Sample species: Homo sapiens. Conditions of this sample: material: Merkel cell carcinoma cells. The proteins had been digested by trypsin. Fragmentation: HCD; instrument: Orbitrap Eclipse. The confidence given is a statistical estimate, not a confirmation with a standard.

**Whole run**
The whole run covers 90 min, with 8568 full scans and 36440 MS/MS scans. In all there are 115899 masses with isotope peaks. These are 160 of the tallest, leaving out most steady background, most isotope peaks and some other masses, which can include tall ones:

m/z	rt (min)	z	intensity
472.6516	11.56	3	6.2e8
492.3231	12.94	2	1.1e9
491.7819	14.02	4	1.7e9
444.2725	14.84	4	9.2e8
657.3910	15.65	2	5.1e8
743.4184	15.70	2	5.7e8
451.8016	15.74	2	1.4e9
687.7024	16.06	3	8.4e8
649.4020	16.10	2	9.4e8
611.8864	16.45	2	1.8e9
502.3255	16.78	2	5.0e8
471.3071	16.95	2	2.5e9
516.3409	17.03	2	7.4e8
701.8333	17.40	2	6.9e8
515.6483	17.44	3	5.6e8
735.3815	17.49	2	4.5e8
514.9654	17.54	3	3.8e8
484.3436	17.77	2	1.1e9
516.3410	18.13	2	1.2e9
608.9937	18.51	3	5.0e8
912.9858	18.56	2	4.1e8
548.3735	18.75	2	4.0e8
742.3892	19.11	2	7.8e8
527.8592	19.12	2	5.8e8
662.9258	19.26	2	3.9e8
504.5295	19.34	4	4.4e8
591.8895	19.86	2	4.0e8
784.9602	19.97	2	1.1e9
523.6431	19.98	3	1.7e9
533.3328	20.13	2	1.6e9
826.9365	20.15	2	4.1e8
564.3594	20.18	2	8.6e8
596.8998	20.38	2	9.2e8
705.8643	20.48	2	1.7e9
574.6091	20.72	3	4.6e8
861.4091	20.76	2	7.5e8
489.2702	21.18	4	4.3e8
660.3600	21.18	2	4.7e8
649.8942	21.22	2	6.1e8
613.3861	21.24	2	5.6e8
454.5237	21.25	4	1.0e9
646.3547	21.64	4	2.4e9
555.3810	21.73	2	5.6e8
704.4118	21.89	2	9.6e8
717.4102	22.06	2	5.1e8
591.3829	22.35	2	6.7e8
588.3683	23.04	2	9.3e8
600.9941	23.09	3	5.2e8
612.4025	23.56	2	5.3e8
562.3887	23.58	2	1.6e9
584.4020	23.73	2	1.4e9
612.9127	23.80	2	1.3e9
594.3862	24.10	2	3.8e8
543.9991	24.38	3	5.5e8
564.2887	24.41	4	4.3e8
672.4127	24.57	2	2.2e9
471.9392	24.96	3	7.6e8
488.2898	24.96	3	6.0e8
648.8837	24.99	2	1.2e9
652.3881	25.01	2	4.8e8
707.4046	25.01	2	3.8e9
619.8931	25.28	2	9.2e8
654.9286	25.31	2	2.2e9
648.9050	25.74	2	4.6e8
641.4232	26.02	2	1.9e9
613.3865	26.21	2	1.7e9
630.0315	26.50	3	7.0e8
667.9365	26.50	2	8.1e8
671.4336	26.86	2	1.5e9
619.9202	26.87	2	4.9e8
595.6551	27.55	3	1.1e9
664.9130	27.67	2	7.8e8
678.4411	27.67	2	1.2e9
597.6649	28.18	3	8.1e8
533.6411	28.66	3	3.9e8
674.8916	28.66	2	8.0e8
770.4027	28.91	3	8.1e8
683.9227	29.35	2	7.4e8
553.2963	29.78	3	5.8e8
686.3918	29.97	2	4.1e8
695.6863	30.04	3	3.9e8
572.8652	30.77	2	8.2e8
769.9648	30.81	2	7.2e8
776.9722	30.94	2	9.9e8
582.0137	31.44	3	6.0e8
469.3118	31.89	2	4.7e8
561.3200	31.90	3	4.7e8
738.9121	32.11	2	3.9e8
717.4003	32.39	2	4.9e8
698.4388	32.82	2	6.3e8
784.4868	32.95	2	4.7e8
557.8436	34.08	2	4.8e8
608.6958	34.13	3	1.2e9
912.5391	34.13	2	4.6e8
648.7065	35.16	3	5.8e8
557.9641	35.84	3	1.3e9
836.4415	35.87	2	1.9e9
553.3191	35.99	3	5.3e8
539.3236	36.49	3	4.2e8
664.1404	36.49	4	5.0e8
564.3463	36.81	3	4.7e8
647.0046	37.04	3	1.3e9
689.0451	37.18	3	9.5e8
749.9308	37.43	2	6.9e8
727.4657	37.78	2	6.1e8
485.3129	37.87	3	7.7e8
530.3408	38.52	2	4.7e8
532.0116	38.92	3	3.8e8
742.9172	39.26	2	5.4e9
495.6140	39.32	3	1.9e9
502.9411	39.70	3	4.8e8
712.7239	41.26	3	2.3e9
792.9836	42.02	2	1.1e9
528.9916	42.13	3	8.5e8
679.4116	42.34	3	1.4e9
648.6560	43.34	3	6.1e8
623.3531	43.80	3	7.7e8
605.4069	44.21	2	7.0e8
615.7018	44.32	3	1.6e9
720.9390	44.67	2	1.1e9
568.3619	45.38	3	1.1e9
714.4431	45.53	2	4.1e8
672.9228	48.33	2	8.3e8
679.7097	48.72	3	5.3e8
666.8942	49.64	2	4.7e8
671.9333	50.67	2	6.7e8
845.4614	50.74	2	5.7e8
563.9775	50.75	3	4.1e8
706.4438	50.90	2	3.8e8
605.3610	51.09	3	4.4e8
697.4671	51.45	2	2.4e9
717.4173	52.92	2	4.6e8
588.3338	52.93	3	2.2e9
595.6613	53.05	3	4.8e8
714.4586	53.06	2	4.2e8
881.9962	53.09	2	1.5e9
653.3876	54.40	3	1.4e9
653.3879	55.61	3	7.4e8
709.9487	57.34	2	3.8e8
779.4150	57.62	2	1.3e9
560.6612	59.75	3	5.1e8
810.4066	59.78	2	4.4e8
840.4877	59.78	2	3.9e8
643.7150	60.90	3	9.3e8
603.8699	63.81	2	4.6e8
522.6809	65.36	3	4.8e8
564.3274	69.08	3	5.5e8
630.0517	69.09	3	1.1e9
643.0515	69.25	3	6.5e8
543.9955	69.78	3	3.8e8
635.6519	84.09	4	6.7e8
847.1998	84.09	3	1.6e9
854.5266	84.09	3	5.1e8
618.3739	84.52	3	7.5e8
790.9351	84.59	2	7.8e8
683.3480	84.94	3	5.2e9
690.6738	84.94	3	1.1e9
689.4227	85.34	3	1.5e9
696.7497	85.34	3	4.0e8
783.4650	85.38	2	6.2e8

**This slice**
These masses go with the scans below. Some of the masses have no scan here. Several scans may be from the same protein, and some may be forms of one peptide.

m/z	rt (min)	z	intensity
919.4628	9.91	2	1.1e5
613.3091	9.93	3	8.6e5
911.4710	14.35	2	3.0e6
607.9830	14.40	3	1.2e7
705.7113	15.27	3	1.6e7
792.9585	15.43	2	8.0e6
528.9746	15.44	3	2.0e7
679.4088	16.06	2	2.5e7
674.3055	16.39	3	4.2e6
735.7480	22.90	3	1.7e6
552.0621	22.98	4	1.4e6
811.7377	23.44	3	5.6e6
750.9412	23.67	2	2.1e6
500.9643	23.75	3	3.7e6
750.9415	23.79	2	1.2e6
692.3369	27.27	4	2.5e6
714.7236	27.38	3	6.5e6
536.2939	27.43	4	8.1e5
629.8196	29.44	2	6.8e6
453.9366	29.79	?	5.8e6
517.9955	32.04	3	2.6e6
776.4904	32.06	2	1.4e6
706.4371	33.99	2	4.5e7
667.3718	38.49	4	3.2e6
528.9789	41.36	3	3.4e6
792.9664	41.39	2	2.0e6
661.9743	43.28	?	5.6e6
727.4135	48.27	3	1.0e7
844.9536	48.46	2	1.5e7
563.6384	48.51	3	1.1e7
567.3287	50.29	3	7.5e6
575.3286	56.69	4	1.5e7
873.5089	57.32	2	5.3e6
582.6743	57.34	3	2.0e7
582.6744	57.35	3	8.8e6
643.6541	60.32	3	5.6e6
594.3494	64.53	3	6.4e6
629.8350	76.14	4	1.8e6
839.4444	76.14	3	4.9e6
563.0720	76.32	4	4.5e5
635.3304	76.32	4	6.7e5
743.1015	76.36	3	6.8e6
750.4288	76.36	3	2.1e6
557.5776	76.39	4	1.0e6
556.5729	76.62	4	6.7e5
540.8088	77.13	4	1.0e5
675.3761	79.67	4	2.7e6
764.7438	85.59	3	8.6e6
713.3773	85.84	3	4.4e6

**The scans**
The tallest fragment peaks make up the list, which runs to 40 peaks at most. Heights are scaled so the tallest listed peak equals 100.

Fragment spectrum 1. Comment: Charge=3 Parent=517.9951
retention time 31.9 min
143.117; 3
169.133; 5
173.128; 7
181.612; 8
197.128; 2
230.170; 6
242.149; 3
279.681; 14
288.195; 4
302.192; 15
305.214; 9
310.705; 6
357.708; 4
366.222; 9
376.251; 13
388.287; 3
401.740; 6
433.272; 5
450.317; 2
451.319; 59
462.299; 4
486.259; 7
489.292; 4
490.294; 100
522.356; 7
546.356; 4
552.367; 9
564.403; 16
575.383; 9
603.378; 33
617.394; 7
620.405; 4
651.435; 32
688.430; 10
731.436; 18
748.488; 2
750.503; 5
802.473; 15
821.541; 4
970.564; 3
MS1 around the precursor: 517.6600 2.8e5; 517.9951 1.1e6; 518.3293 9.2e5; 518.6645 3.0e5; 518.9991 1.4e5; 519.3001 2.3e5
Putative peptide: (+304.21)-ANIQAVSLK(+304.21)
Conf.: near certain, 99%
Close rivals: none close
Protein: Charged multivesicular body protein 2a (CHMP2A, O43633)
What each peak is: 242.149 internal IQ; 305.214 intact tag; 376.251 b1; 451.319 y1; 462.299 a2; 490.294 b2; 564.403 y2; 575.383 a3; 603.378 b3; 651.435 y3; 731.436 b4; 750.503 y4; 802.473 b5; 821.541 y5; 970.564 b7-H2O

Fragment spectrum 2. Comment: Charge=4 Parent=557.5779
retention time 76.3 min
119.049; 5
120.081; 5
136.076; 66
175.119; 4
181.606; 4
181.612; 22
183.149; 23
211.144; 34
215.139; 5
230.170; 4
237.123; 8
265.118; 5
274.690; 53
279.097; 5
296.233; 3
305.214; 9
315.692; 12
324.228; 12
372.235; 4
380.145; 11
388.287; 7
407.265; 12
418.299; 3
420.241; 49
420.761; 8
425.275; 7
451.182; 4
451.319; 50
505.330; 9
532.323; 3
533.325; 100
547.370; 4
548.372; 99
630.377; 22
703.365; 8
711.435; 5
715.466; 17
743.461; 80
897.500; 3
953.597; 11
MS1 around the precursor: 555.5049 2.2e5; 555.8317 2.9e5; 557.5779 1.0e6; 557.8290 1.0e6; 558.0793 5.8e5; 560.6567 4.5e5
Putative peptide: (+304.21)-DLPIPLITYDAYPK(+304.21)
Conf.: near certain, 99%
Close rivals: none close
Protein: N-chimaerin (CHN1, P15882)
What each peak is: 136.076 Imm-Y; 183.149 internal LP-CO; 211.144 internal LP; 215.139 internal IT; 237.123 internal TY-CO; 265.118 internal TY; 274.690 y2++; 279.097 internal YD; 305.214 intact tag; 324.228 internal LPI; 380.145 internal TYD; 420.241 b1; 425.275 internal PLIT; 451.182 internal TYDA; 451.319 y1; 505.330 a2; 533.325 b2; 548.372 y2; 630.377 b3; 703.365 internal PLITYD; 711.435 y3; 715.466 a4; 743.461 b4; 897.500 y5; 953.597 b6

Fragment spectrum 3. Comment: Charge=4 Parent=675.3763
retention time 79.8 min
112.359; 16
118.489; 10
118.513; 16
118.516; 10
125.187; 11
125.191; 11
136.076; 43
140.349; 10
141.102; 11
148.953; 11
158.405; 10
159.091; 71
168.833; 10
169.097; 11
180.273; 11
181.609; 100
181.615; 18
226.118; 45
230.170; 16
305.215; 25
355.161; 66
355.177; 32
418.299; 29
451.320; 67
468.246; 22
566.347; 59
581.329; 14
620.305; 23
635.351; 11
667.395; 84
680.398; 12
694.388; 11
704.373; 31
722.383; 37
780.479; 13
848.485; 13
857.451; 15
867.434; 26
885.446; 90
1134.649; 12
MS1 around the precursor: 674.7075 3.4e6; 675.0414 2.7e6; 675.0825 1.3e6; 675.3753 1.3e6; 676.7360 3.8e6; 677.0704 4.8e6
Putative peptide: (+304.21)-LC(+57.02)GSYPQELIVPAWITDK(+304.21)
Conf.: near certain, 99%
Close rivals: none close
Protein: Phosphatidylinositol-3,5-bisphosphate 3-phosphatase MTMR3 (MTMR3, Q13615)
What each peak is: 136.076 Imm-Y; 141.102 internal PA-CO; 159.091 Imm-W; 169.097 internal PA; 226.118 internal PQ; 305.215 intact tag; 355.161 internal PQE; 355.177 internal PAW; 418.299 b1; 451.320 y1; 468.246 internal PQEL; 566.347 y2; 581.329 internal PQELI; 635.351 b3; 667.395 y3; 680.398 internal PQELIV; 694.388 a4; 704.373 b4-H2O; 722.383 b4; 780.479 y4; 857.451 a5; 867.434 b5-H2O; 885.446 b5; 1134.649 y7

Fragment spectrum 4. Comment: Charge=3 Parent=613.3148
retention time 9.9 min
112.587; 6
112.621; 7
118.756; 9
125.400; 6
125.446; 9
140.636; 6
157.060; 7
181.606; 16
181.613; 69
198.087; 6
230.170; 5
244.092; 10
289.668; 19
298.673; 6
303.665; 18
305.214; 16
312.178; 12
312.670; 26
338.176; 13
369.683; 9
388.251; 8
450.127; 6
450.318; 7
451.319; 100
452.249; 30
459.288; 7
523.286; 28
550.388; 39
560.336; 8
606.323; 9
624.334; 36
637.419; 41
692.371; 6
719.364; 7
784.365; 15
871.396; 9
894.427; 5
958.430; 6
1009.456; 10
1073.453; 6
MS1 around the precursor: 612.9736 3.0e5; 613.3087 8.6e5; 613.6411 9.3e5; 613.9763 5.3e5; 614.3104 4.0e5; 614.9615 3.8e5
Putative peptide: (+304.21)-M(+15.99)ATC(+57.02)SSDQSVK(+304.21)
Conf.: near certain, 99%
Close rivals: none close
Protein: Nucleoporin SEH1 (SEH1L, Q96EE3)
What each peak is: 244.092 internal DQ; 305.214 intact tag; 450.127 internal C(+57.02)SSD; 451.319 y1; 452.249 b1; 459.288 b2-CH4SO; 523.286 b2; 550.388 y2; 560.336 b3-CH4SO; 606.323 b3-H2O; 624.334 b3; 637.419 y3; 784.365 b4; 871.396 b5; 894.427 b6-CH4SO; 958.430 b6; 1009.456 b7-CH4SO; 1073.453 b7

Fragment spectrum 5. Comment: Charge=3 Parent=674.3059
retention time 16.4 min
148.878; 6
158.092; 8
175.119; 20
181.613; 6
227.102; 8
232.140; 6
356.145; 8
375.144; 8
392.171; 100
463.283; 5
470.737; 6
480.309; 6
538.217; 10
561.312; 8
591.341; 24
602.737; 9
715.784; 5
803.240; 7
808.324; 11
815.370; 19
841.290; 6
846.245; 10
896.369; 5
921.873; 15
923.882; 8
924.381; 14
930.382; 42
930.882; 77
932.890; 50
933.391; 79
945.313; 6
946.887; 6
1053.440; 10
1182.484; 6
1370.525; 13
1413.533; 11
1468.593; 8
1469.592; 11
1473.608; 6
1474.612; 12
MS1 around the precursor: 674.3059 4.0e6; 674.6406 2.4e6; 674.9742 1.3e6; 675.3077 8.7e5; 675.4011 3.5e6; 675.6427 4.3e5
Putative peptide: (+304.21)-TGQPEELVSC(+57.02)SDC(+57.02)GR and a sodium ion in place of a proton (+21.982 Da), position not fixed by the fragments
Conf.: very likely, 90%
Close rivals: none close
Protein: Zinc finger protein ubi-d4 (DPF2, Q92785)
What each peak is: 158.092 y1-NH3; 175.119 y1; 232.140 y2; 375.144 y3-NH3; 392.171 y3; 463.283 b2; 591.341 b3; 602.737 y10++; 715.784 y12++; 808.324 y14++; 841.290 y7; 1053.440 y9; 1413.533 y12-NH3

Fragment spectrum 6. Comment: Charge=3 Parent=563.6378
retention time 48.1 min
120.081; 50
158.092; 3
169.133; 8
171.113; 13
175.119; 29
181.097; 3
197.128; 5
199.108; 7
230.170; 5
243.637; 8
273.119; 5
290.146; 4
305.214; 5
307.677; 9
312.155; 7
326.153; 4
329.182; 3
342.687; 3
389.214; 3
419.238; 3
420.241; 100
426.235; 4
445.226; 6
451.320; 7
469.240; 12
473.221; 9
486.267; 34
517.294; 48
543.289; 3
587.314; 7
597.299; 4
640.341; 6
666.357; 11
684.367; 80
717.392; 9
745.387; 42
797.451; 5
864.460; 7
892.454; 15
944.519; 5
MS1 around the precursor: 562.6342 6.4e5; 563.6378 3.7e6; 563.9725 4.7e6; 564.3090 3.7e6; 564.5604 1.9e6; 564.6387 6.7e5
Putative peptide: (+304.21)-DPPMFIPTPVDR
Conf.: near certain, 99%
Close rivals: none close
Protein: Nuclear pore complex protein Nup205 (NUP205, Q92621)
What each peak is: 120.081 Imm-F; 158.092 y1-NH3; 169.133 internal PV-CO; 171.113 internal PT-CO; 175.119 y1; 181.097 internal PT-H2O; 197.128 internal PV; 199.108 internal PT; 243.637 y4++; 273.119 y2-NH3; 290.146 y2; 305.214 intact tag; 312.155 internal PVD; 326.153 internal PPM; 342.687 y6++; 389.214 y3; 420.241 b1; 469.240 y4-NH3; 473.221 internal PPMF; 486.267 y4; 517.294 b2; 587.314 y5; 666.357 y6-H2O; 684.367 y6; 717.392 a4; 745.387 b4; 797.451 y7; 864.460 a5; 892.454 b5; 944.519 y8

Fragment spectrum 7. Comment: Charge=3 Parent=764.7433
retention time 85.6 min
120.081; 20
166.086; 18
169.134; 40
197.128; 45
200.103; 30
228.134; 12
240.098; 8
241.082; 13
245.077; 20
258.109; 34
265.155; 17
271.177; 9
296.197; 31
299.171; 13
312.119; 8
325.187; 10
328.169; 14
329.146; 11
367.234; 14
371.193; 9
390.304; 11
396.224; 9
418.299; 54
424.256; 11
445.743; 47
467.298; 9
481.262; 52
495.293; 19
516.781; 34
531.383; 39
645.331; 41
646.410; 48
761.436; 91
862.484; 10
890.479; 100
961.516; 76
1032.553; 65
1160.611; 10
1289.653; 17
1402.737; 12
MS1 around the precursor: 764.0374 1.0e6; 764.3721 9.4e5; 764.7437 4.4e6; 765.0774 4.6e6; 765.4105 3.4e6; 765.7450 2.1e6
Putative peptide: (+304.21)-ILDDEAAQELMPVVAGAVF
Conf.: near certain, 99%
Close rivals: none close
Protein: Nuclear pore complex protein Nup205 (NUP205, Q92621)
What each peak is: 120.081 Imm-F; 166.086 y1; 169.134 internal PV-CO; 197.128 internal PV; 200.103 internal AQ; 228.134 internal VAG; 240.098 internal QE-H2O; 245.077 internal DE; 258.109 internal QE; 265.155 y2; 296.197 internal PVV; 299.171 internal VAGA; 328.169 internal MPV; 329.146 internal AQE; 367.234 internal PVVA; 371.193 internal QEL; 390.304 a1; 418.299 b1; 424.256 internal PVVAG; 495.293 internal PVVAGA; 531.383 b2; 646.410 b3; 761.436 b4; 862.484 a5; 890.479 b5; 961.516 b6; 1032.553 b7; 1160.611 b8; 1289.653 b9; 1402.737 b10

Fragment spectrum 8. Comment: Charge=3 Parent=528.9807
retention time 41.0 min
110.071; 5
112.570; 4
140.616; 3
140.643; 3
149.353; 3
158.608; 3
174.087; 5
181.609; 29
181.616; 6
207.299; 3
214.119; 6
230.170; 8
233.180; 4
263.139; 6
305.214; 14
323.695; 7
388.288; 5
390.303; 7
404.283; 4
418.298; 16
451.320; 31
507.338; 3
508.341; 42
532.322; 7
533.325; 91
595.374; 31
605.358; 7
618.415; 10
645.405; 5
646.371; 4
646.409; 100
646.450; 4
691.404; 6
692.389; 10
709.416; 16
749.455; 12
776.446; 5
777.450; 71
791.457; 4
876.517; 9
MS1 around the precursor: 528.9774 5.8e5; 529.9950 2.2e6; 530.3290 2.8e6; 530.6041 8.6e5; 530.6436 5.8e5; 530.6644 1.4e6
Putative peptide: (+304.21)-IDLMVNSGK(+304.21)
Conf.: near certain, 99%
Close rivals: none close
Protein: Tubulin epsilon chain (TUBE1, Q9UJT0)
What each peak is: 214.119 internal VN; 305.214 intact tag; 390.303 a1; 418.298 b1; 451.320 y1; 508.341 y2; 533.325 b2; 595.374 y3; 618.415 a3; 646.409 b3; 691.404 y4-H2O; 692.389 y4-NH3; 709.416 y4; 749.455 a4; 777.450 b4; 791.457 y5-NH3; 876.517 b5

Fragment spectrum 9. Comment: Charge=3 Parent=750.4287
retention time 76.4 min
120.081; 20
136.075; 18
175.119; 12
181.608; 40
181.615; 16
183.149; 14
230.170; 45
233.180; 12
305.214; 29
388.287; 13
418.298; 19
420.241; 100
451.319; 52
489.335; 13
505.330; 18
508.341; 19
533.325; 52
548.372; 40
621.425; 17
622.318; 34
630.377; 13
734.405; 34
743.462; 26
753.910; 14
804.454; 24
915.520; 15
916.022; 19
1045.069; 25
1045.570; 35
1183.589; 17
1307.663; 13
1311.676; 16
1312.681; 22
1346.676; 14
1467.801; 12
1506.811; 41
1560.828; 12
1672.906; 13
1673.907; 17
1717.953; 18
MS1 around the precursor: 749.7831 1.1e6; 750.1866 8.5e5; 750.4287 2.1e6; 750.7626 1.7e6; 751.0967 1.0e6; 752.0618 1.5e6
Relative to scan 2, this peptide measures about 21.98 Da heavier. The peaks in common include scan 2's b1, b2, b3, b4, y1 and y2.
Putative peptide: (+304.21)-DLPIPLITYDAYPK(+304.21), carrying a sodium ion in place of a proton (+21.982 Da) at an undetermined site
Conf.: very likely, 90%
Close rivals: none close
Protein: N-chimaerin (CHN1, P15882)
What each peak is: 136.075 Imm-Y; 305.214 intact tag; 420.241 b1; 451.319 y1; 505.330 a2; 533.325 b2; 548.372 y2; 630.377 b3; 743.462 b4; 753.910 y10++; 915.520 y13++; 916.022 y13++ isotope; 1183.589 y7; 1467.801 b10; 1506.811 y10

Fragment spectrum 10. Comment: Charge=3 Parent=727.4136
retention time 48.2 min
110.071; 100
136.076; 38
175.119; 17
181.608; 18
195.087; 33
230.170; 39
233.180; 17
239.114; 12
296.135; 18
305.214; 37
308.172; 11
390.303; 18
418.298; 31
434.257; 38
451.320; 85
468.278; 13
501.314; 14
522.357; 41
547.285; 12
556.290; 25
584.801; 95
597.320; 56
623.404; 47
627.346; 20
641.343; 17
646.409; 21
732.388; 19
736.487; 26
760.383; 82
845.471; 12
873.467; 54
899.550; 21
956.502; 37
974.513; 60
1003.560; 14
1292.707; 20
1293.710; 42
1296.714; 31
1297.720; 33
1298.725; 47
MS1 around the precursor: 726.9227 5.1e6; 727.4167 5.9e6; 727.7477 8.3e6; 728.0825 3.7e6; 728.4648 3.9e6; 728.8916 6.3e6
Putative peptide: (+304.21)-EYYLTHGLYLTAK(+304.21)
Conf.: near certain, 99%
Close rivals: none close
Protein: GPI-anchor transamidase component PIGU (PIGU, Q9H490)
What each peak is: 110.071 Imm-H; 136.076 Imm-Y; 195.087 internal HG; 239.114 internal TH; 296.135 internal THG; 305.214 intact tag; 308.172 internal HGL; 434.257 b1; 451.320 y1; 522.357 y2; 547.285 b6-H2O++; 556.290 b6++; 584.801 b7++; 597.320 b2; 623.404 y3; 641.343 b8++; 732.388 a3; 736.487 y4; 760.383 b3; 845.471 a4; 873.467 b4; 899.550 y5; 956.502 b5-H2O; 974.513 b5

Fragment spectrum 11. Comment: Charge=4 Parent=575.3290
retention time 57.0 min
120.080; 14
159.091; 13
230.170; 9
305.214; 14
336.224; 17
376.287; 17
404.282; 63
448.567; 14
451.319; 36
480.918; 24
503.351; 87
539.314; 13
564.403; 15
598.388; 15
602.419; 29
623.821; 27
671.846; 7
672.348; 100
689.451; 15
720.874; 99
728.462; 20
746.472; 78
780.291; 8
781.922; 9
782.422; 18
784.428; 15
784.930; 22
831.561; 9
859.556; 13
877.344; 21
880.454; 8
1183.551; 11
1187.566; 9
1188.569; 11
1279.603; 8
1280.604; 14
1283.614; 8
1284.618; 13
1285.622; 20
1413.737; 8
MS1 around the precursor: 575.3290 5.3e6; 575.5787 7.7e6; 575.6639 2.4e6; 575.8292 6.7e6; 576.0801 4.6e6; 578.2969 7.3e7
Putative peptide: no confident match

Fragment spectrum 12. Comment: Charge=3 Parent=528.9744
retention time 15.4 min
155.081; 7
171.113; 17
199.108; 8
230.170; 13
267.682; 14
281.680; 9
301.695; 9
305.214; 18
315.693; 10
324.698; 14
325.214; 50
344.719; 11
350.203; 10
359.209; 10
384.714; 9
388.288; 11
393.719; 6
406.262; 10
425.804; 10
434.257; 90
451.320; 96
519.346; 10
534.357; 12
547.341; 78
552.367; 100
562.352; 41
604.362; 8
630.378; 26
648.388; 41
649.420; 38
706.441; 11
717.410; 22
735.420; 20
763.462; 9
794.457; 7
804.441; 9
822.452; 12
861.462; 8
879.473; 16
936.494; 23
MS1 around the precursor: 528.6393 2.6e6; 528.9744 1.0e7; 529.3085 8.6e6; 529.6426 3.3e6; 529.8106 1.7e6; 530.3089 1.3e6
Putative peptide: (+304.21)-ELTSSGGPTK(+304.21)
Conf.: near certain, 99%
Close rivals: none close
Protein: Nucleoporin SEH1 (SEH1L, Q96EE3)
What each peak is: 155.081 internal GP; 171.113 internal PT-CO; 199.108 internal PT; 267.682 y2-H2O++; 305.214 intact tag; 325.214 y3++; 344.719 y4-H2O++; 406.262 a1; 434.257 b1; 451.320 y1; 519.346 a2; 534.357 y2-H2O; 547.341 b2; 552.367 y2; 630.378 b3-H2O; 648.388 b3; 649.420 y3; 706.441 y4; 717.410 b4-H2O; 735.420 b4; 763.462 y5; 794.457 a5; 804.441 b5-H2O; 822.452 b5; 861.462 b6-H2O; 879.473 b6; 936.494 b7

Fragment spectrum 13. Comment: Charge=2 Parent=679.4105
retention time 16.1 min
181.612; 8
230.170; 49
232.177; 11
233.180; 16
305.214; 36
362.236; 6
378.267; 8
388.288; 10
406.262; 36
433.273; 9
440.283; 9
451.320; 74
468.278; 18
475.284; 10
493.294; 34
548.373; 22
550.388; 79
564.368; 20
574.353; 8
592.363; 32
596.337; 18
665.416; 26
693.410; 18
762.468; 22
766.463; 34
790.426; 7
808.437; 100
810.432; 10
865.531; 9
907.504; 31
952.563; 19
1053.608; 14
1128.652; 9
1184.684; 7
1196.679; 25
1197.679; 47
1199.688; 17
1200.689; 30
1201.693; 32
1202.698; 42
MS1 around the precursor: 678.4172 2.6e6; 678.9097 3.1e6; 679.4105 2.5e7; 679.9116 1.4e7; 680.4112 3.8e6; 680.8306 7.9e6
Putative peptide: (+304.21)-TSVTDVK(+304.21)
Conf.: near certain, 99%
Close rivals: none close
Protein: Nucleoporin SEH1 (SEH1L, Q96EE3)
What each peak is: 305.214 intact tag; 378.267 a1; 406.262 b1; 433.273 y5++; 451.320 y1; 475.284 b2-H2O; 493.294 b2; 550.388 y2; 564.368 a3; 574.353 b3-H2O; 592.363 b3; 665.416 y3; 693.410 b4; 766.463 y4; 790.426 b5-H2O; 808.437 b5; 865.531 y5; 907.504 b6; 952.563 y6

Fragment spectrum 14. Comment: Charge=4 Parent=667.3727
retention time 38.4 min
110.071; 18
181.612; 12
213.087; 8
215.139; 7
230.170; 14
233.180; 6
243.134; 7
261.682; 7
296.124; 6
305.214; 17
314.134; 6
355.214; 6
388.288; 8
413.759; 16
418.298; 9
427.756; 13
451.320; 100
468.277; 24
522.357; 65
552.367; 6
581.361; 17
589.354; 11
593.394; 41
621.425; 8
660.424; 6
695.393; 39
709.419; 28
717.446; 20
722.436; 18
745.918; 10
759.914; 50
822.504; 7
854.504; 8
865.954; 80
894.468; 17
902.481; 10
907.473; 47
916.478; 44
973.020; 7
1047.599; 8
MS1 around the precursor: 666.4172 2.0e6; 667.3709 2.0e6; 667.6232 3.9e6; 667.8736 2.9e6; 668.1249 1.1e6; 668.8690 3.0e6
Putative peptide: (+304.21)-YLQIAQRPDEPDTLEAAK(+304.21)
Conf.: near certain, 99%
Close rivals: none close
Protein: Nuclear pore complex protein Nup205 (NUP205, Q92621)
What each peak is: 213.087 internal PD; 215.139 internal TL; 243.134 internal LE; 261.682 y2++; 296.124 internal PDT-H2O; 305.214 intact tag; 314.134 internal PDT; 451.320 y1; 468.277 b1; 522.357 y2; 581.361 b2; 589.354 b7++; 593.394 y3; 695.393 b9++; 709.419 b3; 722.436 y4; 759.914 b10++; 822.504 b4; 865.954 b12++; 907.473 b13-H2O++; 916.478 b13++; 973.020 b14++

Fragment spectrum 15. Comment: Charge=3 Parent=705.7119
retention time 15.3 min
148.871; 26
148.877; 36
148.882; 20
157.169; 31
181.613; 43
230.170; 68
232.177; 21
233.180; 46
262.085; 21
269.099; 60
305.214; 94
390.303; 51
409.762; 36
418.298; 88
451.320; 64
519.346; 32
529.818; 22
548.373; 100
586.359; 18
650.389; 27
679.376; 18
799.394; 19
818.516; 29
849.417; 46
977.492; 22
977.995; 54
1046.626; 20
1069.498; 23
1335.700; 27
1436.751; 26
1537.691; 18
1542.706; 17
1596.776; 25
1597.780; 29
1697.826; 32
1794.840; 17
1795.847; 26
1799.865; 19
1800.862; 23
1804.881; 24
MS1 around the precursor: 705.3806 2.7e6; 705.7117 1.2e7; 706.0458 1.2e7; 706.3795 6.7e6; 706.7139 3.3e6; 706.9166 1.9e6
Putative peptide: (+304.21)-ITC(+57.02)TC(+57.02)EVENRPK(+304.21)
Conf.: near certain, 99%
Close rivals: none close
Protein: N-chimaerin (CHN1, P15882)
What each peak is: 262.085 internal TC(+57.02); 305.214 intact tag; 390.303 a1; 409.762 y4++; 418.298 b1; 451.320 y1; 519.346 b2; 548.373 y2; 679.376 b3; 818.516 y4; 849.417 y11++; 1046.626 y6; 1069.498 b6; 1335.700 y8; 1436.751 y9; 1596.776 y10; 1597.780 y10 isotope; 1697.826 y11

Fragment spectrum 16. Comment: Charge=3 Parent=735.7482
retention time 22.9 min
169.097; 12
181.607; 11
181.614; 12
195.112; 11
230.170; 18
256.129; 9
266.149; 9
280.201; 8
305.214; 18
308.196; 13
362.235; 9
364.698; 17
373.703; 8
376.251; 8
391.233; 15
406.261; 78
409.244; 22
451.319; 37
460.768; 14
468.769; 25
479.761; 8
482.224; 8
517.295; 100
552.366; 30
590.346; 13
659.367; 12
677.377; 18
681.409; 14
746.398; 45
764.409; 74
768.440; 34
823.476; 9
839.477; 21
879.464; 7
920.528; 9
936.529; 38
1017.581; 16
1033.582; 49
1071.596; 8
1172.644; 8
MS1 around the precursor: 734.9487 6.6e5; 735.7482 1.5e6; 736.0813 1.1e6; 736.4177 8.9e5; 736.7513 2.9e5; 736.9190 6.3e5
Putative peptide: (+304.21)-TPSSSPPITPPASETK(+304.21)
Conf.: near certain, 99%
Close rivals: none close
Protein: Denticleless protein homolog (DTL, Q9NZJ0)
What each peak is: 169.097 internal PA; 195.112 internal PP; 256.129 internal PAS; 266.149 internal PPA; 305.214 intact tag; 308.196 internal PPI; 406.261 b1; 409.244 internal PPIT; 451.319 y1; 468.769 y6++; 482.224 internal PPASE; 517.295 y7++; 552.366 y2; 590.346 b3; 659.367 b4-H2O; 677.377 b4; 681.409 y3; 746.398 b5-H2O; 764.409 b5; 768.440 y4; 839.477 y5; 936.529 y6; 1033.582 y7; 1071.596 b8; 1172.644 b9

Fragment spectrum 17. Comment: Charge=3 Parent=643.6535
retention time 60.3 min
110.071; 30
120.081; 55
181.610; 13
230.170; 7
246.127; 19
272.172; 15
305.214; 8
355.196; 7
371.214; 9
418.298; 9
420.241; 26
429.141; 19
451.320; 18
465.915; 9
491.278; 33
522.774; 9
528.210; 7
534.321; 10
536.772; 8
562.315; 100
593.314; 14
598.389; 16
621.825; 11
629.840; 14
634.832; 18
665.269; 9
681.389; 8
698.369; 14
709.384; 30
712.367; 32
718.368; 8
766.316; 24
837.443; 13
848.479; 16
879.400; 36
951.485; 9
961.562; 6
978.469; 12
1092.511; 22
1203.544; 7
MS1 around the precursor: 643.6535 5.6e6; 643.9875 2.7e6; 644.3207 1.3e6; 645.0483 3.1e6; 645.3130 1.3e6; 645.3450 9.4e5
Putative peptide: (+304.21)-DAAFQNVLTHVC(+57.02)LD, carrying a sodium ion in place of a proton (+21.982 Da) at an undetermined site
Conf.: very likely, 90%
Close rivals: none close
Protein: Outer mitochondrial transmembrane helix translocase (ATAD1, Q8NBU5)
What each peak is: 110.071 Imm-H; 120.081 Imm-F; 305.214 intact tag; 420.241 b1; 429.141 y3; 491.278 b2; 528.210 y4; 534.321 a3; 562.315 b3; 665.269 y5; 681.389 a4; 709.384 b4; 766.316 y6; 837.443 b5; 879.400 y7; 951.485 b6; 978.469 y8; 1092.511 y9; 1203.544 y10-NH3

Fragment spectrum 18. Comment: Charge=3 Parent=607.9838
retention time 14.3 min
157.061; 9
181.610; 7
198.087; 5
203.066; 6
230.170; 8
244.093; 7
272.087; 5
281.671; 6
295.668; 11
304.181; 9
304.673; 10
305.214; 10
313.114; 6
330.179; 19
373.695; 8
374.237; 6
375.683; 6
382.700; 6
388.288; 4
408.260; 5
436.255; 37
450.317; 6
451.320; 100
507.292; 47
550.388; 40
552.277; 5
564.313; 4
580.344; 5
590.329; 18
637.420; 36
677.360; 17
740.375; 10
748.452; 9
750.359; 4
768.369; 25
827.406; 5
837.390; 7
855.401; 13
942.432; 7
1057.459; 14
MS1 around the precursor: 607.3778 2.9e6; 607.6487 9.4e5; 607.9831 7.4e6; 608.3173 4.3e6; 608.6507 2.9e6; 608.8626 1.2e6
Relative to scan 4, this peptide measures about 15.99 Da lighter. The peaks in common include that scan's y1, y2 and y3. Shifted by that mass: scan 4's b1 to 436.255, b2 to 507.292, b4 to 768.369, b5 to 855.401, b6 to 942.432.
Putative peptide: (+304.21)-MATC(+57.02)SSDQSVK(+304.21)
Conf.: near certain, 99%
Close rivals: none close
Protein: Nucleoporin SEH1 (SEH1L, Q96EE3)
What each peak is: 203.066 internal SD; 244.093 internal DQ; 305.214 intact tag; 374.237 y4-H2O++; 408.260 a1; 436.255 b1; 451.320 y1; 507.292 b2; 550.388 y2; 580.344 a3; 590.329 b3-H2O; 637.420 y3; 740.375 a4; 748.452 y4-NH3; 750.359 b4-H2O; 768.369 b4; 827.406 a5; 837.390 b5-H2O; 855.401 b5; 942.432 b6; 1057.459 b7

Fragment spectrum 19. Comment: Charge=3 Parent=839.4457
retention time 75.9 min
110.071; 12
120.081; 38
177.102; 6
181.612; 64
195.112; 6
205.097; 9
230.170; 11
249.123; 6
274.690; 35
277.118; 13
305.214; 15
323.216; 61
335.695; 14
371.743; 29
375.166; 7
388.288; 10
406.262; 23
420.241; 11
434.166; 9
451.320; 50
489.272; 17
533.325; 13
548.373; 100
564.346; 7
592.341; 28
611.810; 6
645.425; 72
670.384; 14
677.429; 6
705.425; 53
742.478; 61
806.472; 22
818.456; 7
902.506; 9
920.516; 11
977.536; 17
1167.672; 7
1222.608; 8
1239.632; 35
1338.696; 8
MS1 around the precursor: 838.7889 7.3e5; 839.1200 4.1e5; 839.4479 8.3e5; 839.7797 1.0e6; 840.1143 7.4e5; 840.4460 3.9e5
Putative peptide: (+304.21)-TWLTNGFDVFEC(+57.02)PPPK(+304.21)
Conf.: near certain, 99%
Close rivals: none close
Protein: Coronin-2A (CORO2A, Q92828)
What each peak is: 120.081 Imm-F; 177.102 internal GF-CO; 195.112 internal PP; 205.097 internal GF; 249.123 internal FE-CO; 274.690 y2++; 277.118 internal FE; 305.214 intact tag; 323.216 y3++; 371.743 y4++; 406.262 b1; 434.166 internal NGFD; 451.320 y1; 548.373 y2; 564.346 a2; 592.341 b2; 645.425 y3; 677.429 a3; 705.425 b3; 742.478 y4; 806.472 b4; 902.506 y5; 920.516 b5; 977.536 b6; 1222.608 b8-NH3; 1239.632 b8; 1338.696 b9

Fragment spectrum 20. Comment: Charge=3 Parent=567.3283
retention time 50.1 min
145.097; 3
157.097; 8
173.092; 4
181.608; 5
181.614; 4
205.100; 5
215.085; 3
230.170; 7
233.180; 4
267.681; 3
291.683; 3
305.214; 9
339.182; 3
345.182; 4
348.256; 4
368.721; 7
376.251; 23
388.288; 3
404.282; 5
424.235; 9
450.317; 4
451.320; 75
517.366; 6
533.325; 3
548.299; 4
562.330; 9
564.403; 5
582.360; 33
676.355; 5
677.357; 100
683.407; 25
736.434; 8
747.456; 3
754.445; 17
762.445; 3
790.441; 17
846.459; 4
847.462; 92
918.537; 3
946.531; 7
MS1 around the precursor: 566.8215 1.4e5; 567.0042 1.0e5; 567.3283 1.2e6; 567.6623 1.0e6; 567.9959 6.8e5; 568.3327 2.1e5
Putative peptide: (+304.21)-AWDIGVATMK(+304.21)
Conf.: near certain, 99%
Close rivals: none close
Protein: Peptidyl-prolyl cis-trans isomerase FKBP5 (FKBP5, Q13451)
What each peak is: 145.097 internal AT-CO; 157.097 internal GV; 173.092 internal AT; 291.683 y2++; 305.214 intact tag; 348.256 a1; 368.721 y4-H2O++; 376.251 b1; 451.320 y1; 562.330 b2; 582.360 y2; 677.357 b3; 683.407 y3; 736.434 y4-H2O; 754.445 y4; 762.445 a4; 790.441 b4; 847.462 b5; 918.537 a6; 946.531 b6

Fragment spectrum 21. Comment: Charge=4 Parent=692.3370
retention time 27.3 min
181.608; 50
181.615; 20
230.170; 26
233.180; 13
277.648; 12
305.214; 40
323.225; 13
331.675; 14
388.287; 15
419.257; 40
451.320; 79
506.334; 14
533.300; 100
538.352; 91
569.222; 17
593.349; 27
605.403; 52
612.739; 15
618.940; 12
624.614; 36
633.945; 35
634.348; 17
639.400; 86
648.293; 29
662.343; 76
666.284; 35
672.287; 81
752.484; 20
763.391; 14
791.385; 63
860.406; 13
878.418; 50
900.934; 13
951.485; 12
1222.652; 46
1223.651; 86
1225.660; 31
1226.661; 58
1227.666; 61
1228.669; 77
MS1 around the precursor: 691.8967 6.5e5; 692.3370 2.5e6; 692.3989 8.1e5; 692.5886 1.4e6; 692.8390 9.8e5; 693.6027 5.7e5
Putative peptide: (+304.21)-NNEESPTATVAEQGEDITSK(+304.21), carrying a calcium ion in place of two protons (+37.947 Da) at an undetermined site
Conf.: toss-up, 40%
Close rivals: something else [toss-up, 60%]
Protein: Peptidyl-prolyl cis-trans isomerase FKBP5 (FKBP5, Q13451), if the peptide is right
What each peak is: 305.214 intact tag; 419.257 b1; 451.320 y1; 533.300 b2; 538.352 y2; 634.348 a3; 639.400 y3; 662.343 b3; 752.484 y4; 763.391 a4; 791.385 b4; 860.406 b5-H2O; 878.418 b5

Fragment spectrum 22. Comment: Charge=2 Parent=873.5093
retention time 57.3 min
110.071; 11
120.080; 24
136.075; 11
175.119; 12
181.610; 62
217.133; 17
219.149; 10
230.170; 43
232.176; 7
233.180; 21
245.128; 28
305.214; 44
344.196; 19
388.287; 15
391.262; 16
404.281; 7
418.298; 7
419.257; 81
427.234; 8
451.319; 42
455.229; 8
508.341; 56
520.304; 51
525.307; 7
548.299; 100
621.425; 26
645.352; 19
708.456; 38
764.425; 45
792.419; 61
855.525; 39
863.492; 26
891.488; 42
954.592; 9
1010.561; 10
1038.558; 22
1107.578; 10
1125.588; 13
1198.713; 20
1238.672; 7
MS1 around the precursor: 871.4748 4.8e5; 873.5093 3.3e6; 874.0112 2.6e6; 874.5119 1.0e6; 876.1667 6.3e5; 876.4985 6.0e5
Putative peptide: (+304.21)-NEPFVFSLGK(+304.21)
Conf.: near certain, 99%
Close rivals: none close
Protein: Peptidyl-prolyl cis-trans isomerase FKBP5 (FKBP5, Q13451)
What each peak is: 120.080 Imm-F; 217.133 internal PF-CO; 245.128 internal PF; 305.214 intact tag; 344.196 internal PFV; 391.262 a1; 419.257 b1; 451.319 y1; 508.341 y2; 520.304 a2; 548.299 b2; 621.425 y3; 645.352 b3; 708.456 y4; 764.425 a4; 792.419 b4; 855.525 y5; 863.492 a5; 891.488 b5; 954.592 y6; 1010.561 a6; 1038.558 b6; 1107.578 b7-H2O; 1125.588 b7; 1198.713 y8; 1238.672 b8

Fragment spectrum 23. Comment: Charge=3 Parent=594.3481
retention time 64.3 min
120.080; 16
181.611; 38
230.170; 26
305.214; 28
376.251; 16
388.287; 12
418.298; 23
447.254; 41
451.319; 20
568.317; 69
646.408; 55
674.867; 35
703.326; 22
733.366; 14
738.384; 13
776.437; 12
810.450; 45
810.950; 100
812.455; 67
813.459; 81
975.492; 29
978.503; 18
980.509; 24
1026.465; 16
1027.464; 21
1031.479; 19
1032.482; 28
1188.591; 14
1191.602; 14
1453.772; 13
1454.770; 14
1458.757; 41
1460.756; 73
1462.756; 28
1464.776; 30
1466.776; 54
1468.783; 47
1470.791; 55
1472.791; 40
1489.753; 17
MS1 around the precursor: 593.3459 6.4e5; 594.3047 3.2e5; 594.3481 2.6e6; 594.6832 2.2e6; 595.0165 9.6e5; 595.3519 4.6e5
Putative peptide: no confident match

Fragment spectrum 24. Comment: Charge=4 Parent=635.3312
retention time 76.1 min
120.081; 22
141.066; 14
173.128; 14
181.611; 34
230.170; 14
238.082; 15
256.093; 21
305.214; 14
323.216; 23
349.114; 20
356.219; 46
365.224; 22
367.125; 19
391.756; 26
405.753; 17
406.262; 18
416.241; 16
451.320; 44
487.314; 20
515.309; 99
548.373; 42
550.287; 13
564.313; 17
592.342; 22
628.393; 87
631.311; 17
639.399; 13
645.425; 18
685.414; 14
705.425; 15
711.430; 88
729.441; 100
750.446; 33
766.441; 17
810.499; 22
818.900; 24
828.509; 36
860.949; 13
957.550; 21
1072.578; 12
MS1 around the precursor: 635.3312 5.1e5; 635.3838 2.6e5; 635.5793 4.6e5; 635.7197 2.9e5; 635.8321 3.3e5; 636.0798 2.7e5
Putative peptide: (+304.21)-TWLTNGFDVFEC(+57.02)PPPK(+304.21) and a sodium ion in place of a proton (+21.982 Da), position not fixed by the fragments
Conf.: toss-up, 40%
Close rivals: something else [toss-up, 60%]
Protein: Coronin-2A (CORO2A, Q92828), if the peptide is right
What each peak is: 120.081 Imm-F; 305.214 intact tag; 323.216 y3++; 406.262 b1; 451.320 y1; 548.373 y2; 592.342 b2; 628.393 y3-NH3; 645.425 y3; 705.425 b3

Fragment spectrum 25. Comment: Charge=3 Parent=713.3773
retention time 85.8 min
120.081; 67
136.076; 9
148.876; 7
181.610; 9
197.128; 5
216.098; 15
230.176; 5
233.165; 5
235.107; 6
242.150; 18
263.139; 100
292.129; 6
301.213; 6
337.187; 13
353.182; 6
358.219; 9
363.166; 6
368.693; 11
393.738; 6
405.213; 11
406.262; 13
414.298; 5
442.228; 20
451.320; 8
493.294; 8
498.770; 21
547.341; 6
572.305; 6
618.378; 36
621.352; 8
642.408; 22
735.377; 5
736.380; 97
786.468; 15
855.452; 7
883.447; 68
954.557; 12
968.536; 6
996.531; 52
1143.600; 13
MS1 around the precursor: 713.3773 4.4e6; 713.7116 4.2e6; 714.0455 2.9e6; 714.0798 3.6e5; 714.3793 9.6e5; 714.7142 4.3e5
Putative peptide: (+304.21)-TSQDFLFSQLQYLPF
Conf.: near certain, 99%
Close rivals: none close
Protein: Nuclear pore complex protein Nup205 (NUP205, Q92621)
What each peak is: 120.081 Imm-F; 136.076 Imm-Y; 216.098 internal SQ; 235.107 internal FS; 242.150 internal QL; 263.139 y2; 292.129 internal QY; 363.166 internal FSQ; 405.213 internal LQY; 406.262 b1; 493.294 b2; 621.352 b3; 736.380 b4; 855.452 a5; 883.447 b5; 968.536 a6; 996.531 b6; 1143.600 b7

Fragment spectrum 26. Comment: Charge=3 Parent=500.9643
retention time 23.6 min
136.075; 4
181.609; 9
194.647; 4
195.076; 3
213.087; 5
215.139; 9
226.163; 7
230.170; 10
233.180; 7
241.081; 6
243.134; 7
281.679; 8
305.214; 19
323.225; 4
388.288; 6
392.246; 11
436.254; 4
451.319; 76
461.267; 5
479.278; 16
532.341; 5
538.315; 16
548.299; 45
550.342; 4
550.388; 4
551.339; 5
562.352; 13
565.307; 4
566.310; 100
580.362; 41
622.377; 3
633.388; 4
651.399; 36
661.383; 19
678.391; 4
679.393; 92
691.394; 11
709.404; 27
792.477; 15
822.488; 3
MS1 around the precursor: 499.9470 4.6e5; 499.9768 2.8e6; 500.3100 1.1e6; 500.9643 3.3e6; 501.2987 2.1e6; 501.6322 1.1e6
Putative peptide: (+304.21)-SSSLLEEK(+304.21)
Conf.: near certain, 99%
Close rivals: none close
Protein: Coronin-2A (CORO2A, Q92828)
What each peak is: 215.139 internal LE-CO; 226.163 y1++; 243.134 internal LE; 281.679 y2-H2O++; 305.214 intact tag; 392.246 b1; 451.319 y1; 461.267 b2-H2O; 479.278 b2; 538.315 a3; 548.299 b3-H2O; 562.352 y2-H2O; 566.310 b3; 580.362 y2; 651.399 a4; 661.383 b4-H2O; 679.393 b4; 691.394 y3-H2O; 709.404 y3; 792.477 b5; 822.488 y4

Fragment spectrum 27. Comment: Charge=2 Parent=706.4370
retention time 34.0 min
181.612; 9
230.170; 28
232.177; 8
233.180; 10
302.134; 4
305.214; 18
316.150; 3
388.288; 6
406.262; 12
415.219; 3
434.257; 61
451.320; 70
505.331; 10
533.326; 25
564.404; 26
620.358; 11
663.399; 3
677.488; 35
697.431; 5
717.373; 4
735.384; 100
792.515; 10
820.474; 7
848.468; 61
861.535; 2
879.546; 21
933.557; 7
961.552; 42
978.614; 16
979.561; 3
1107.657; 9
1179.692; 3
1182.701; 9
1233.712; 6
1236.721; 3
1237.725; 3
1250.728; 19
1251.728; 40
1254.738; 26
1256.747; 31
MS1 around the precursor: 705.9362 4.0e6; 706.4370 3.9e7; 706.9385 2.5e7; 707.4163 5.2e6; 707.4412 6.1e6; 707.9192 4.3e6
Putative peptide: (+304.21)-EVSDLIK(+304.21)
Conf.: near certain, 99%
Close rivals: none close
Protein: Nuclear pore complex protein Nup205 (NUP205, Q92621)
What each peak is: 302.134 internal VSD; 305.214 intact tag; 316.150 internal SDL; 406.262 a1; 415.219 internal VSDL; 434.257 b1; 451.320 y1; 505.331 a2; 533.326 b2; 564.404 y2; 620.358 b3; 677.488 y3; 697.431 p-H2O++; 717.373 b4-H2O; 735.384 b4; 792.515 y4; 820.474 a5; 848.468 b5; 861.535 y5-H2O; 879.546 y5; 933.557 a6; 961.552 b6; 978.614 y6

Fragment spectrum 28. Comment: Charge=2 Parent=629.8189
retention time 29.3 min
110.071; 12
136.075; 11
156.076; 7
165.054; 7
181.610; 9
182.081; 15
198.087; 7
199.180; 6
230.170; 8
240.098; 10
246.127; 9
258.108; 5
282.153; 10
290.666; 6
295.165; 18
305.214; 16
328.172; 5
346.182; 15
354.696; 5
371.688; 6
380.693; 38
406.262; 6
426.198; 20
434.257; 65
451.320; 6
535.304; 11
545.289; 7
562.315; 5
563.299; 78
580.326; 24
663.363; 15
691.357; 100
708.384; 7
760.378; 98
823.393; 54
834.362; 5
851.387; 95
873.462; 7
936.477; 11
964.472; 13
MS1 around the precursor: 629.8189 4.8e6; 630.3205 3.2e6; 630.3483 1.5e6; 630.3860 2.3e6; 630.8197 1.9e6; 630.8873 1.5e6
Putative peptide: (+304.21)-EEQC(+57.02)ILY
Conf.: near certain, 99%
Close rivals: none close
Protein: Peptidyl-prolyl cis-trans isomerase FKBP5 (FKBP5, Q13451)
What each peak is: 136.075 Imm-Y; 182.081 y1; 240.098 internal EQ-H2O; 258.108 internal EQ; 295.165 y2; 305.214 intact tag; 406.262 a1; 434.257 b1; 535.304 a2; 545.289 b2-H2O; 563.299 b2; 663.363 a3; 691.357 b3; 823.393 a4; 834.362 b4-NH3; 851.387 b4; 936.477 a5; 964.472 b5

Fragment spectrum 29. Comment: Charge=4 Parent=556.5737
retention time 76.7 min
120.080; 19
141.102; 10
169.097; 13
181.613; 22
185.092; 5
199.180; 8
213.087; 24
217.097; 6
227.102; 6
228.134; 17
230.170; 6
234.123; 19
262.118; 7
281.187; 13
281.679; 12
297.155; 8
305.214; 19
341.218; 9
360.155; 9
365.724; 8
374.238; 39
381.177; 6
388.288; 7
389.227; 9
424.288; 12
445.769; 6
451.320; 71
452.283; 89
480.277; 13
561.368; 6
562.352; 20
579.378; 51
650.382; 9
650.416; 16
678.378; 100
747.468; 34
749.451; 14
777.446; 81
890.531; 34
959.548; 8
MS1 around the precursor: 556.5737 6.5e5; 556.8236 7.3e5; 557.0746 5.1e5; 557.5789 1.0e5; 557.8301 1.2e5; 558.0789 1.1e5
Putative peptide: (+304.21)-FPEVIINFPDPAQK(+304.21)
Conf.: near certain, 99%
Close rivals: none close
Protein: Vigilin (HDLBP, Q00341)
What each peak is: 120.080 Imm-F; 141.102 internal PA-CO; 169.097 internal PA; 185.092 internal PD-CO; 213.087 internal PD; 227.102 internal PE; 228.134 internal IN; 234.123 internal NF-CO; 262.118 internal NF; 281.679 y2-NH3++; 297.155 internal PAQ; 305.214 intact tag; 341.218 internal IIN; 360.155 internal FPD; 365.724 y4-NH3++; 374.238 y4++; 381.177 internal PDPA; 424.288 a1; 451.320 y1; 452.283 b1; 480.277 y6++; 561.368 y2-H2O; 562.352 y2-NH3; 579.378 y2; 650.382 a3; 650.416 y3; 678.378 b3; 747.468 y4; 749.451 a4; 777.446 b4; 890.531 b5; 959.548 y6

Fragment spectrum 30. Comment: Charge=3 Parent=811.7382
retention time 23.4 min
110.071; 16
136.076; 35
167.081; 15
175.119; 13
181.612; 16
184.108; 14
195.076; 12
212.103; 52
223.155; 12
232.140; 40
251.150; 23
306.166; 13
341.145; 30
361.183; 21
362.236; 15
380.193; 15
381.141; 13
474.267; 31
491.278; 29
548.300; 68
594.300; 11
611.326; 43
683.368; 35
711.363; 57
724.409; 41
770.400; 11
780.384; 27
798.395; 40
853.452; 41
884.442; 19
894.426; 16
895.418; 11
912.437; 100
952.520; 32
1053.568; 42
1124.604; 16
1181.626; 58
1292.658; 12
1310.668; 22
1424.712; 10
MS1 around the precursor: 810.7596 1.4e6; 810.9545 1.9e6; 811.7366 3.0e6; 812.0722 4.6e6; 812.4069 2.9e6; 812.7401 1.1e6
Putative peptide: (+304.21)-GEGYSNPNEGATVEIHLEGR
Conf.: near certain, 99%
Close rivals: none close
Protein: Peptidyl-prolyl cis-trans isomerase FKBP5 (FKBP5, Q13451)
What each peak is: 110.071 Imm-H; 136.076 Imm-Y; 175.119 y1; 184.108 internal NP-CO; 212.103 internal NP; 223.155 internal IH-CO; 232.140 y2; 251.150 internal IH; 306.166 y5++; 341.145 internal PNE; 361.183 y3; 362.236 b1; 380.193 internal EIH; 474.267 y4; 491.278 b2; 548.300 b3; 594.300 y5-NH3; 611.326 y5; 683.368 a4; 711.363 b4; 724.409 y6; 770.400 a5; 780.384 b5-H2O; 798.395 b5; 853.452 y7; 884.442 a6; 894.426 b6-H2O; 895.418 b6-NH3; 912.437 b6; 952.520 y8; 1053.568 y9; 1124.604 y10; 1181.626 y11; 1292.658 y12-H2O; 1310.668 y12; 1424.712 y13

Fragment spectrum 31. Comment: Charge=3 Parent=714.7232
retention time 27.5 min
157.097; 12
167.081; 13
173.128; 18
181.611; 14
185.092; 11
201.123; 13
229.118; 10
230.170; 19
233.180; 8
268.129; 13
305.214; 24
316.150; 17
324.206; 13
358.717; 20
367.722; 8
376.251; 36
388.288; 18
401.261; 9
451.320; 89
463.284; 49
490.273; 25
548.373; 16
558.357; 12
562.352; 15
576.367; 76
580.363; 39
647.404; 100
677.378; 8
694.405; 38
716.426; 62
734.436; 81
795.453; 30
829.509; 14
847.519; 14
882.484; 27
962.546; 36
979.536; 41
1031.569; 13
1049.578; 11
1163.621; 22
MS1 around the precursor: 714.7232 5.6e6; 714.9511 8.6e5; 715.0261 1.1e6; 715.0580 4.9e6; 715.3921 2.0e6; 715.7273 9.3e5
Putative peptide: (+304.21)-ASLASLDSNPSTNEK(+304.21)
Conf.: near certain, 99%
Close rivals: none close
Protein: Dedicator of cytokinesis protein 10 (DOCK10, Q96BY6)
What each peak is: 157.097 internal PS-CO; 167.081 internal PS-H2O; 173.128 internal SL-CO; 185.092 internal PS; 201.123 internal SL; 229.118 internal LD; 305.214 intact tag; 316.150 internal SLD; 376.251 b1; 451.320 y1; 463.284 b2; 490.273 y6++; 548.373 a3; 558.357 b3-H2O; 562.352 y2-H2O; 576.367 b3; 580.363 y2; 647.404 b4; 677.378 y3-NH3; 694.405 y3; 716.426 b5-H2O; 734.436 b5; 795.453 y4; 829.509 b6-H2O; 847.519 b6; 882.484 y5; 962.546 b7; 979.536 y6; 1031.569 b8-H2O; 1049.578 b8; 1163.621 b9

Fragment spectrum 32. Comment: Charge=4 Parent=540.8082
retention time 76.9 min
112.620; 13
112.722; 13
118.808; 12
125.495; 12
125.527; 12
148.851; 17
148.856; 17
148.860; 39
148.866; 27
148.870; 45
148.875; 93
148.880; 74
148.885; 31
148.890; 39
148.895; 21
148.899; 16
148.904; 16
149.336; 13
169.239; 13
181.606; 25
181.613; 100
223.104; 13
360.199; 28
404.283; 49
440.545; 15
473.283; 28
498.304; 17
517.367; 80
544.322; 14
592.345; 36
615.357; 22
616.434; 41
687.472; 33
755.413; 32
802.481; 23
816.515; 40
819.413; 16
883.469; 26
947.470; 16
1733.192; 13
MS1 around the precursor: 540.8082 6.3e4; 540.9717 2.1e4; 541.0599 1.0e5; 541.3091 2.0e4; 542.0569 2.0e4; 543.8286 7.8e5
Putative peptide: (+304.21)-VLVAEVNALQGM(+15.99)AAIGQR
Conf.: near certain, 99%
Close rivals: none close
Protein: Nuclear pore complex protein Nup205 (NUP205, Q92621)
What each peak is: 360.199 y3; 404.283 b1; 473.283 y4; 517.367 b2; 544.322 y5; 615.357 y6; 616.434 b3; 687.472 b4; 755.413 y8-CH4SO; 816.515 b5; 819.413 y8; 883.469 y9-CH4SO; 947.470 y9

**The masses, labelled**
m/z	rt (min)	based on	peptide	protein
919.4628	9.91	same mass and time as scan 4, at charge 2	(+304.21)-M(+15.99)ATC(+57.02)SSDQSVK(+304.21)	SEH1L
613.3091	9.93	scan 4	(+304.21)-M(+15.99)ATC(+57.02)SSDQSVK(+304.21)	SEH1L
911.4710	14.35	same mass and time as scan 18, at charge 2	(+304.21)-MATC(+57.02)SSDQSVK(+304.21)	SEH1L
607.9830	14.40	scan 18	(+304.21)-MATC(+57.02)SSDQSVK(+304.21)	SEH1L
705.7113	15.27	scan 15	(+304.21)-ITC(+57.02)TC(+57.02)EVENRPK(+304.21)	CHN1
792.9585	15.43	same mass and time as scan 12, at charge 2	(+304.21)-ELTSSGGPTK(+304.21)	SEH1L
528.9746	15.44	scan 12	(+304.21)-ELTSSGGPTK(+304.21)	SEH1L
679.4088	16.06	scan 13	(+304.21)-TSVTDVK(+304.21)	SEH1L
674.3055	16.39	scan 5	(+304.21)-TGQPEELVSC(+57.02)SDC(+57.02)GR with a sodium ion in place of a proton (+21.982 Da) (unlocalised)	DPF2
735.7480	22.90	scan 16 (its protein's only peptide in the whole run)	(+304.21)-TPSSSPPITPPASETK(+304.21)	DTL (rests on one peptide)
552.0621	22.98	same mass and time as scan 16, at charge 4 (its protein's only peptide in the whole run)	(+304.21)-TPSSSPPITPPASETK(+304.21)	DTL (rests on one peptide)
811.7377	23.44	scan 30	(+304.21)-GEGYSNPNEGATVEIHLEGR	FKBP5
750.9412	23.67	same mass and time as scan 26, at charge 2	(+304.21)-SSSLLEEK(+304.21)	CORO2A
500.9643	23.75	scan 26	(+304.21)-SSSLLEEK(+304.21)	CORO2A
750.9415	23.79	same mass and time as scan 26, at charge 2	(+304.21)-SSSLLEEK(+304.21)	CORO2A
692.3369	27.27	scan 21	(+304.21)-NNEESPTATVAEQGEDITSK(+304.21) and a calcium ion in place of two protons (+37.947 Da), position not fixed by the fragments (only a guess)	FKBP5, if the peptide is right
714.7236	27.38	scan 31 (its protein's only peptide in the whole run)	(+304.21)-ASLASLDSNPSTNEK(+304.21)	DOCK10 (rests on one peptide)
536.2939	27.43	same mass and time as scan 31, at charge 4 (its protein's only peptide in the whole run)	(+304.21)-ASLASLDSNPSTNEK(+304.21)	DOCK10 (rests on one peptide)
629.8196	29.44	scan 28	(+304.21)-EEQC(+57.02)ILY	FKBP5
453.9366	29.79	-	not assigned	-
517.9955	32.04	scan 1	(+304.21)-ANIQAVSLK(+304.21)	CHMP2A
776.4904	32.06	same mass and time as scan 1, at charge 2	(+304.21)-ANIQAVSLK(+304.21)	CHMP2A
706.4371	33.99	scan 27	(+304.21)-EVSDLIK(+304.21)	NUP205
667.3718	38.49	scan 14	(+304.21)-YLQIAQRPDEPDTLEAAK(+304.21)	NUP205
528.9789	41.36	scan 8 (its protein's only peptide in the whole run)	(+304.21)-IDLMVNSGK(+304.21)	TUBE1 (rests on one peptide)
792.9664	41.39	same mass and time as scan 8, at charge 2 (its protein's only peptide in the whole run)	(+304.21)-IDLMVNSGK(+304.21)	TUBE1 (rests on one peptide)
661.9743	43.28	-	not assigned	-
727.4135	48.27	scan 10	(+304.21)-EYYLTHGLYLTAK(+304.21)	PIGU
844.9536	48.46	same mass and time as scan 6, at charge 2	(+304.21)-DPPMFIPTPVDR	NUP205
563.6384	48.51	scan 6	(+304.21)-DPPMFIPTPVDR	NUP205
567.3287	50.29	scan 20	(+304.21)-AWDIGVATMK(+304.21)	FKBP5
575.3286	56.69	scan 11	not assigned	-
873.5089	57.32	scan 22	(+304.21)-NEPFVFSLGK(+304.21)	FKBP5
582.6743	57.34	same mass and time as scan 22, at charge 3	(+304.21)-NEPFVFSLGK(+304.21)	FKBP5
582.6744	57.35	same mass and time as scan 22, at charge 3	(+304.21)-NEPFVFSLGK(+304.21)	FKBP5
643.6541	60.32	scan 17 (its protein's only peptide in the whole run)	(+304.21)-DAAFQNVLTHVC(+57.02)LD + a sodium ion in place of a proton (+21.982 Da) (site open)	ATAD1 (rests on one peptide)
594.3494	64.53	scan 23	not assigned	-
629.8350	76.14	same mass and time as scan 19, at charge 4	(+304.21)-TWLTNGFDVFEC(+57.02)PPPK(+304.21)	CORO2A
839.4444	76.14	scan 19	(+304.21)-TWLTNGFDVFEC(+57.02)PPPK(+304.21)	CORO2A
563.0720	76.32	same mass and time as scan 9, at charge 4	(+304.21)-DLPIPLITYDAYPK(+304.21) plus a sodium ion in place of a proton (+21.982 Da), site not determined	CHN1
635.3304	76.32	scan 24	(+304.21)-TWLTNGFDVFEC(+57.02)PPPK(+304.21) with a sodium ion in place of a proton (+21.982 Da) (unlocalised) (only a guess)	CORO2A, if the peptide is right
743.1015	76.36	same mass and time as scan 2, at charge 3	(+304.21)-DLPIPLITYDAYPK(+304.21)	CHN1
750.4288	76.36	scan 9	(+304.21)-DLPIPLITYDAYPK(+304.21) with a sodium ion in place of a proton (+21.982 Da) (unlocalised)	CHN1
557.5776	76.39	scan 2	(+304.21)-DLPIPLITYDAYPK(+304.21)	CHN1
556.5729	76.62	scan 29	(+304.21)-FPEVIINFPDPAQK(+304.21)	HDLBP
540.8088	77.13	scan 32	(+304.21)-VLVAEVNALQGM(+15.99)AAIGQR	NUP205
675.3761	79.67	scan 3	(+304.21)-LC(+57.02)GSYPQELIVPAWITDK(+304.21)	MTMR3
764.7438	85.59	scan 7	(+304.21)-ILDDEAAQELMPVVAGAVF	NUP205
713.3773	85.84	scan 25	(+304.21)-TSQDFLFSQLQYLPF	NUP205

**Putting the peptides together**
- Scans 2, 9 and 15: 2 peptides of N-chimaerin (CHN1, P15882). These scans cover residues 33-44 and 349-362 of its 459 residues.
- Scans 4, 12, 13 and 18: 3 peptides of Nucleoporin SEH1 (SEH1L, Q96EE3). These scans cover residues 27-37, 114-120 and 256-265 of its 360 residues.
- Scans 6, 7, 14, 25, 27 and 32: 6 peptides of Nuclear pore complex protein Nup205 (NUP205, Q92621). These scans cover residues 216-222, 1086-1100, 1235-1252, 1322-1340, 1428-1445 and 1604-1615 of its 2012 residues.
- Scans 19 and 26: 2 peptides of Coronin-2A (CORO2A, Q92828). These scans cover residues 441-448 and 463-478 of its 525 residues. Scan 24 may belong here too.
- Scans 20, 22, 28 and 30: 4 peptides of Peptidyl-prolyl cis-trans isomerase FKBP5 (FKBP5, Q13451). These scans cover residues 74-83, 89-98, 156-175 and 212-218 of its 457 residues. Scan 21 may belong here too.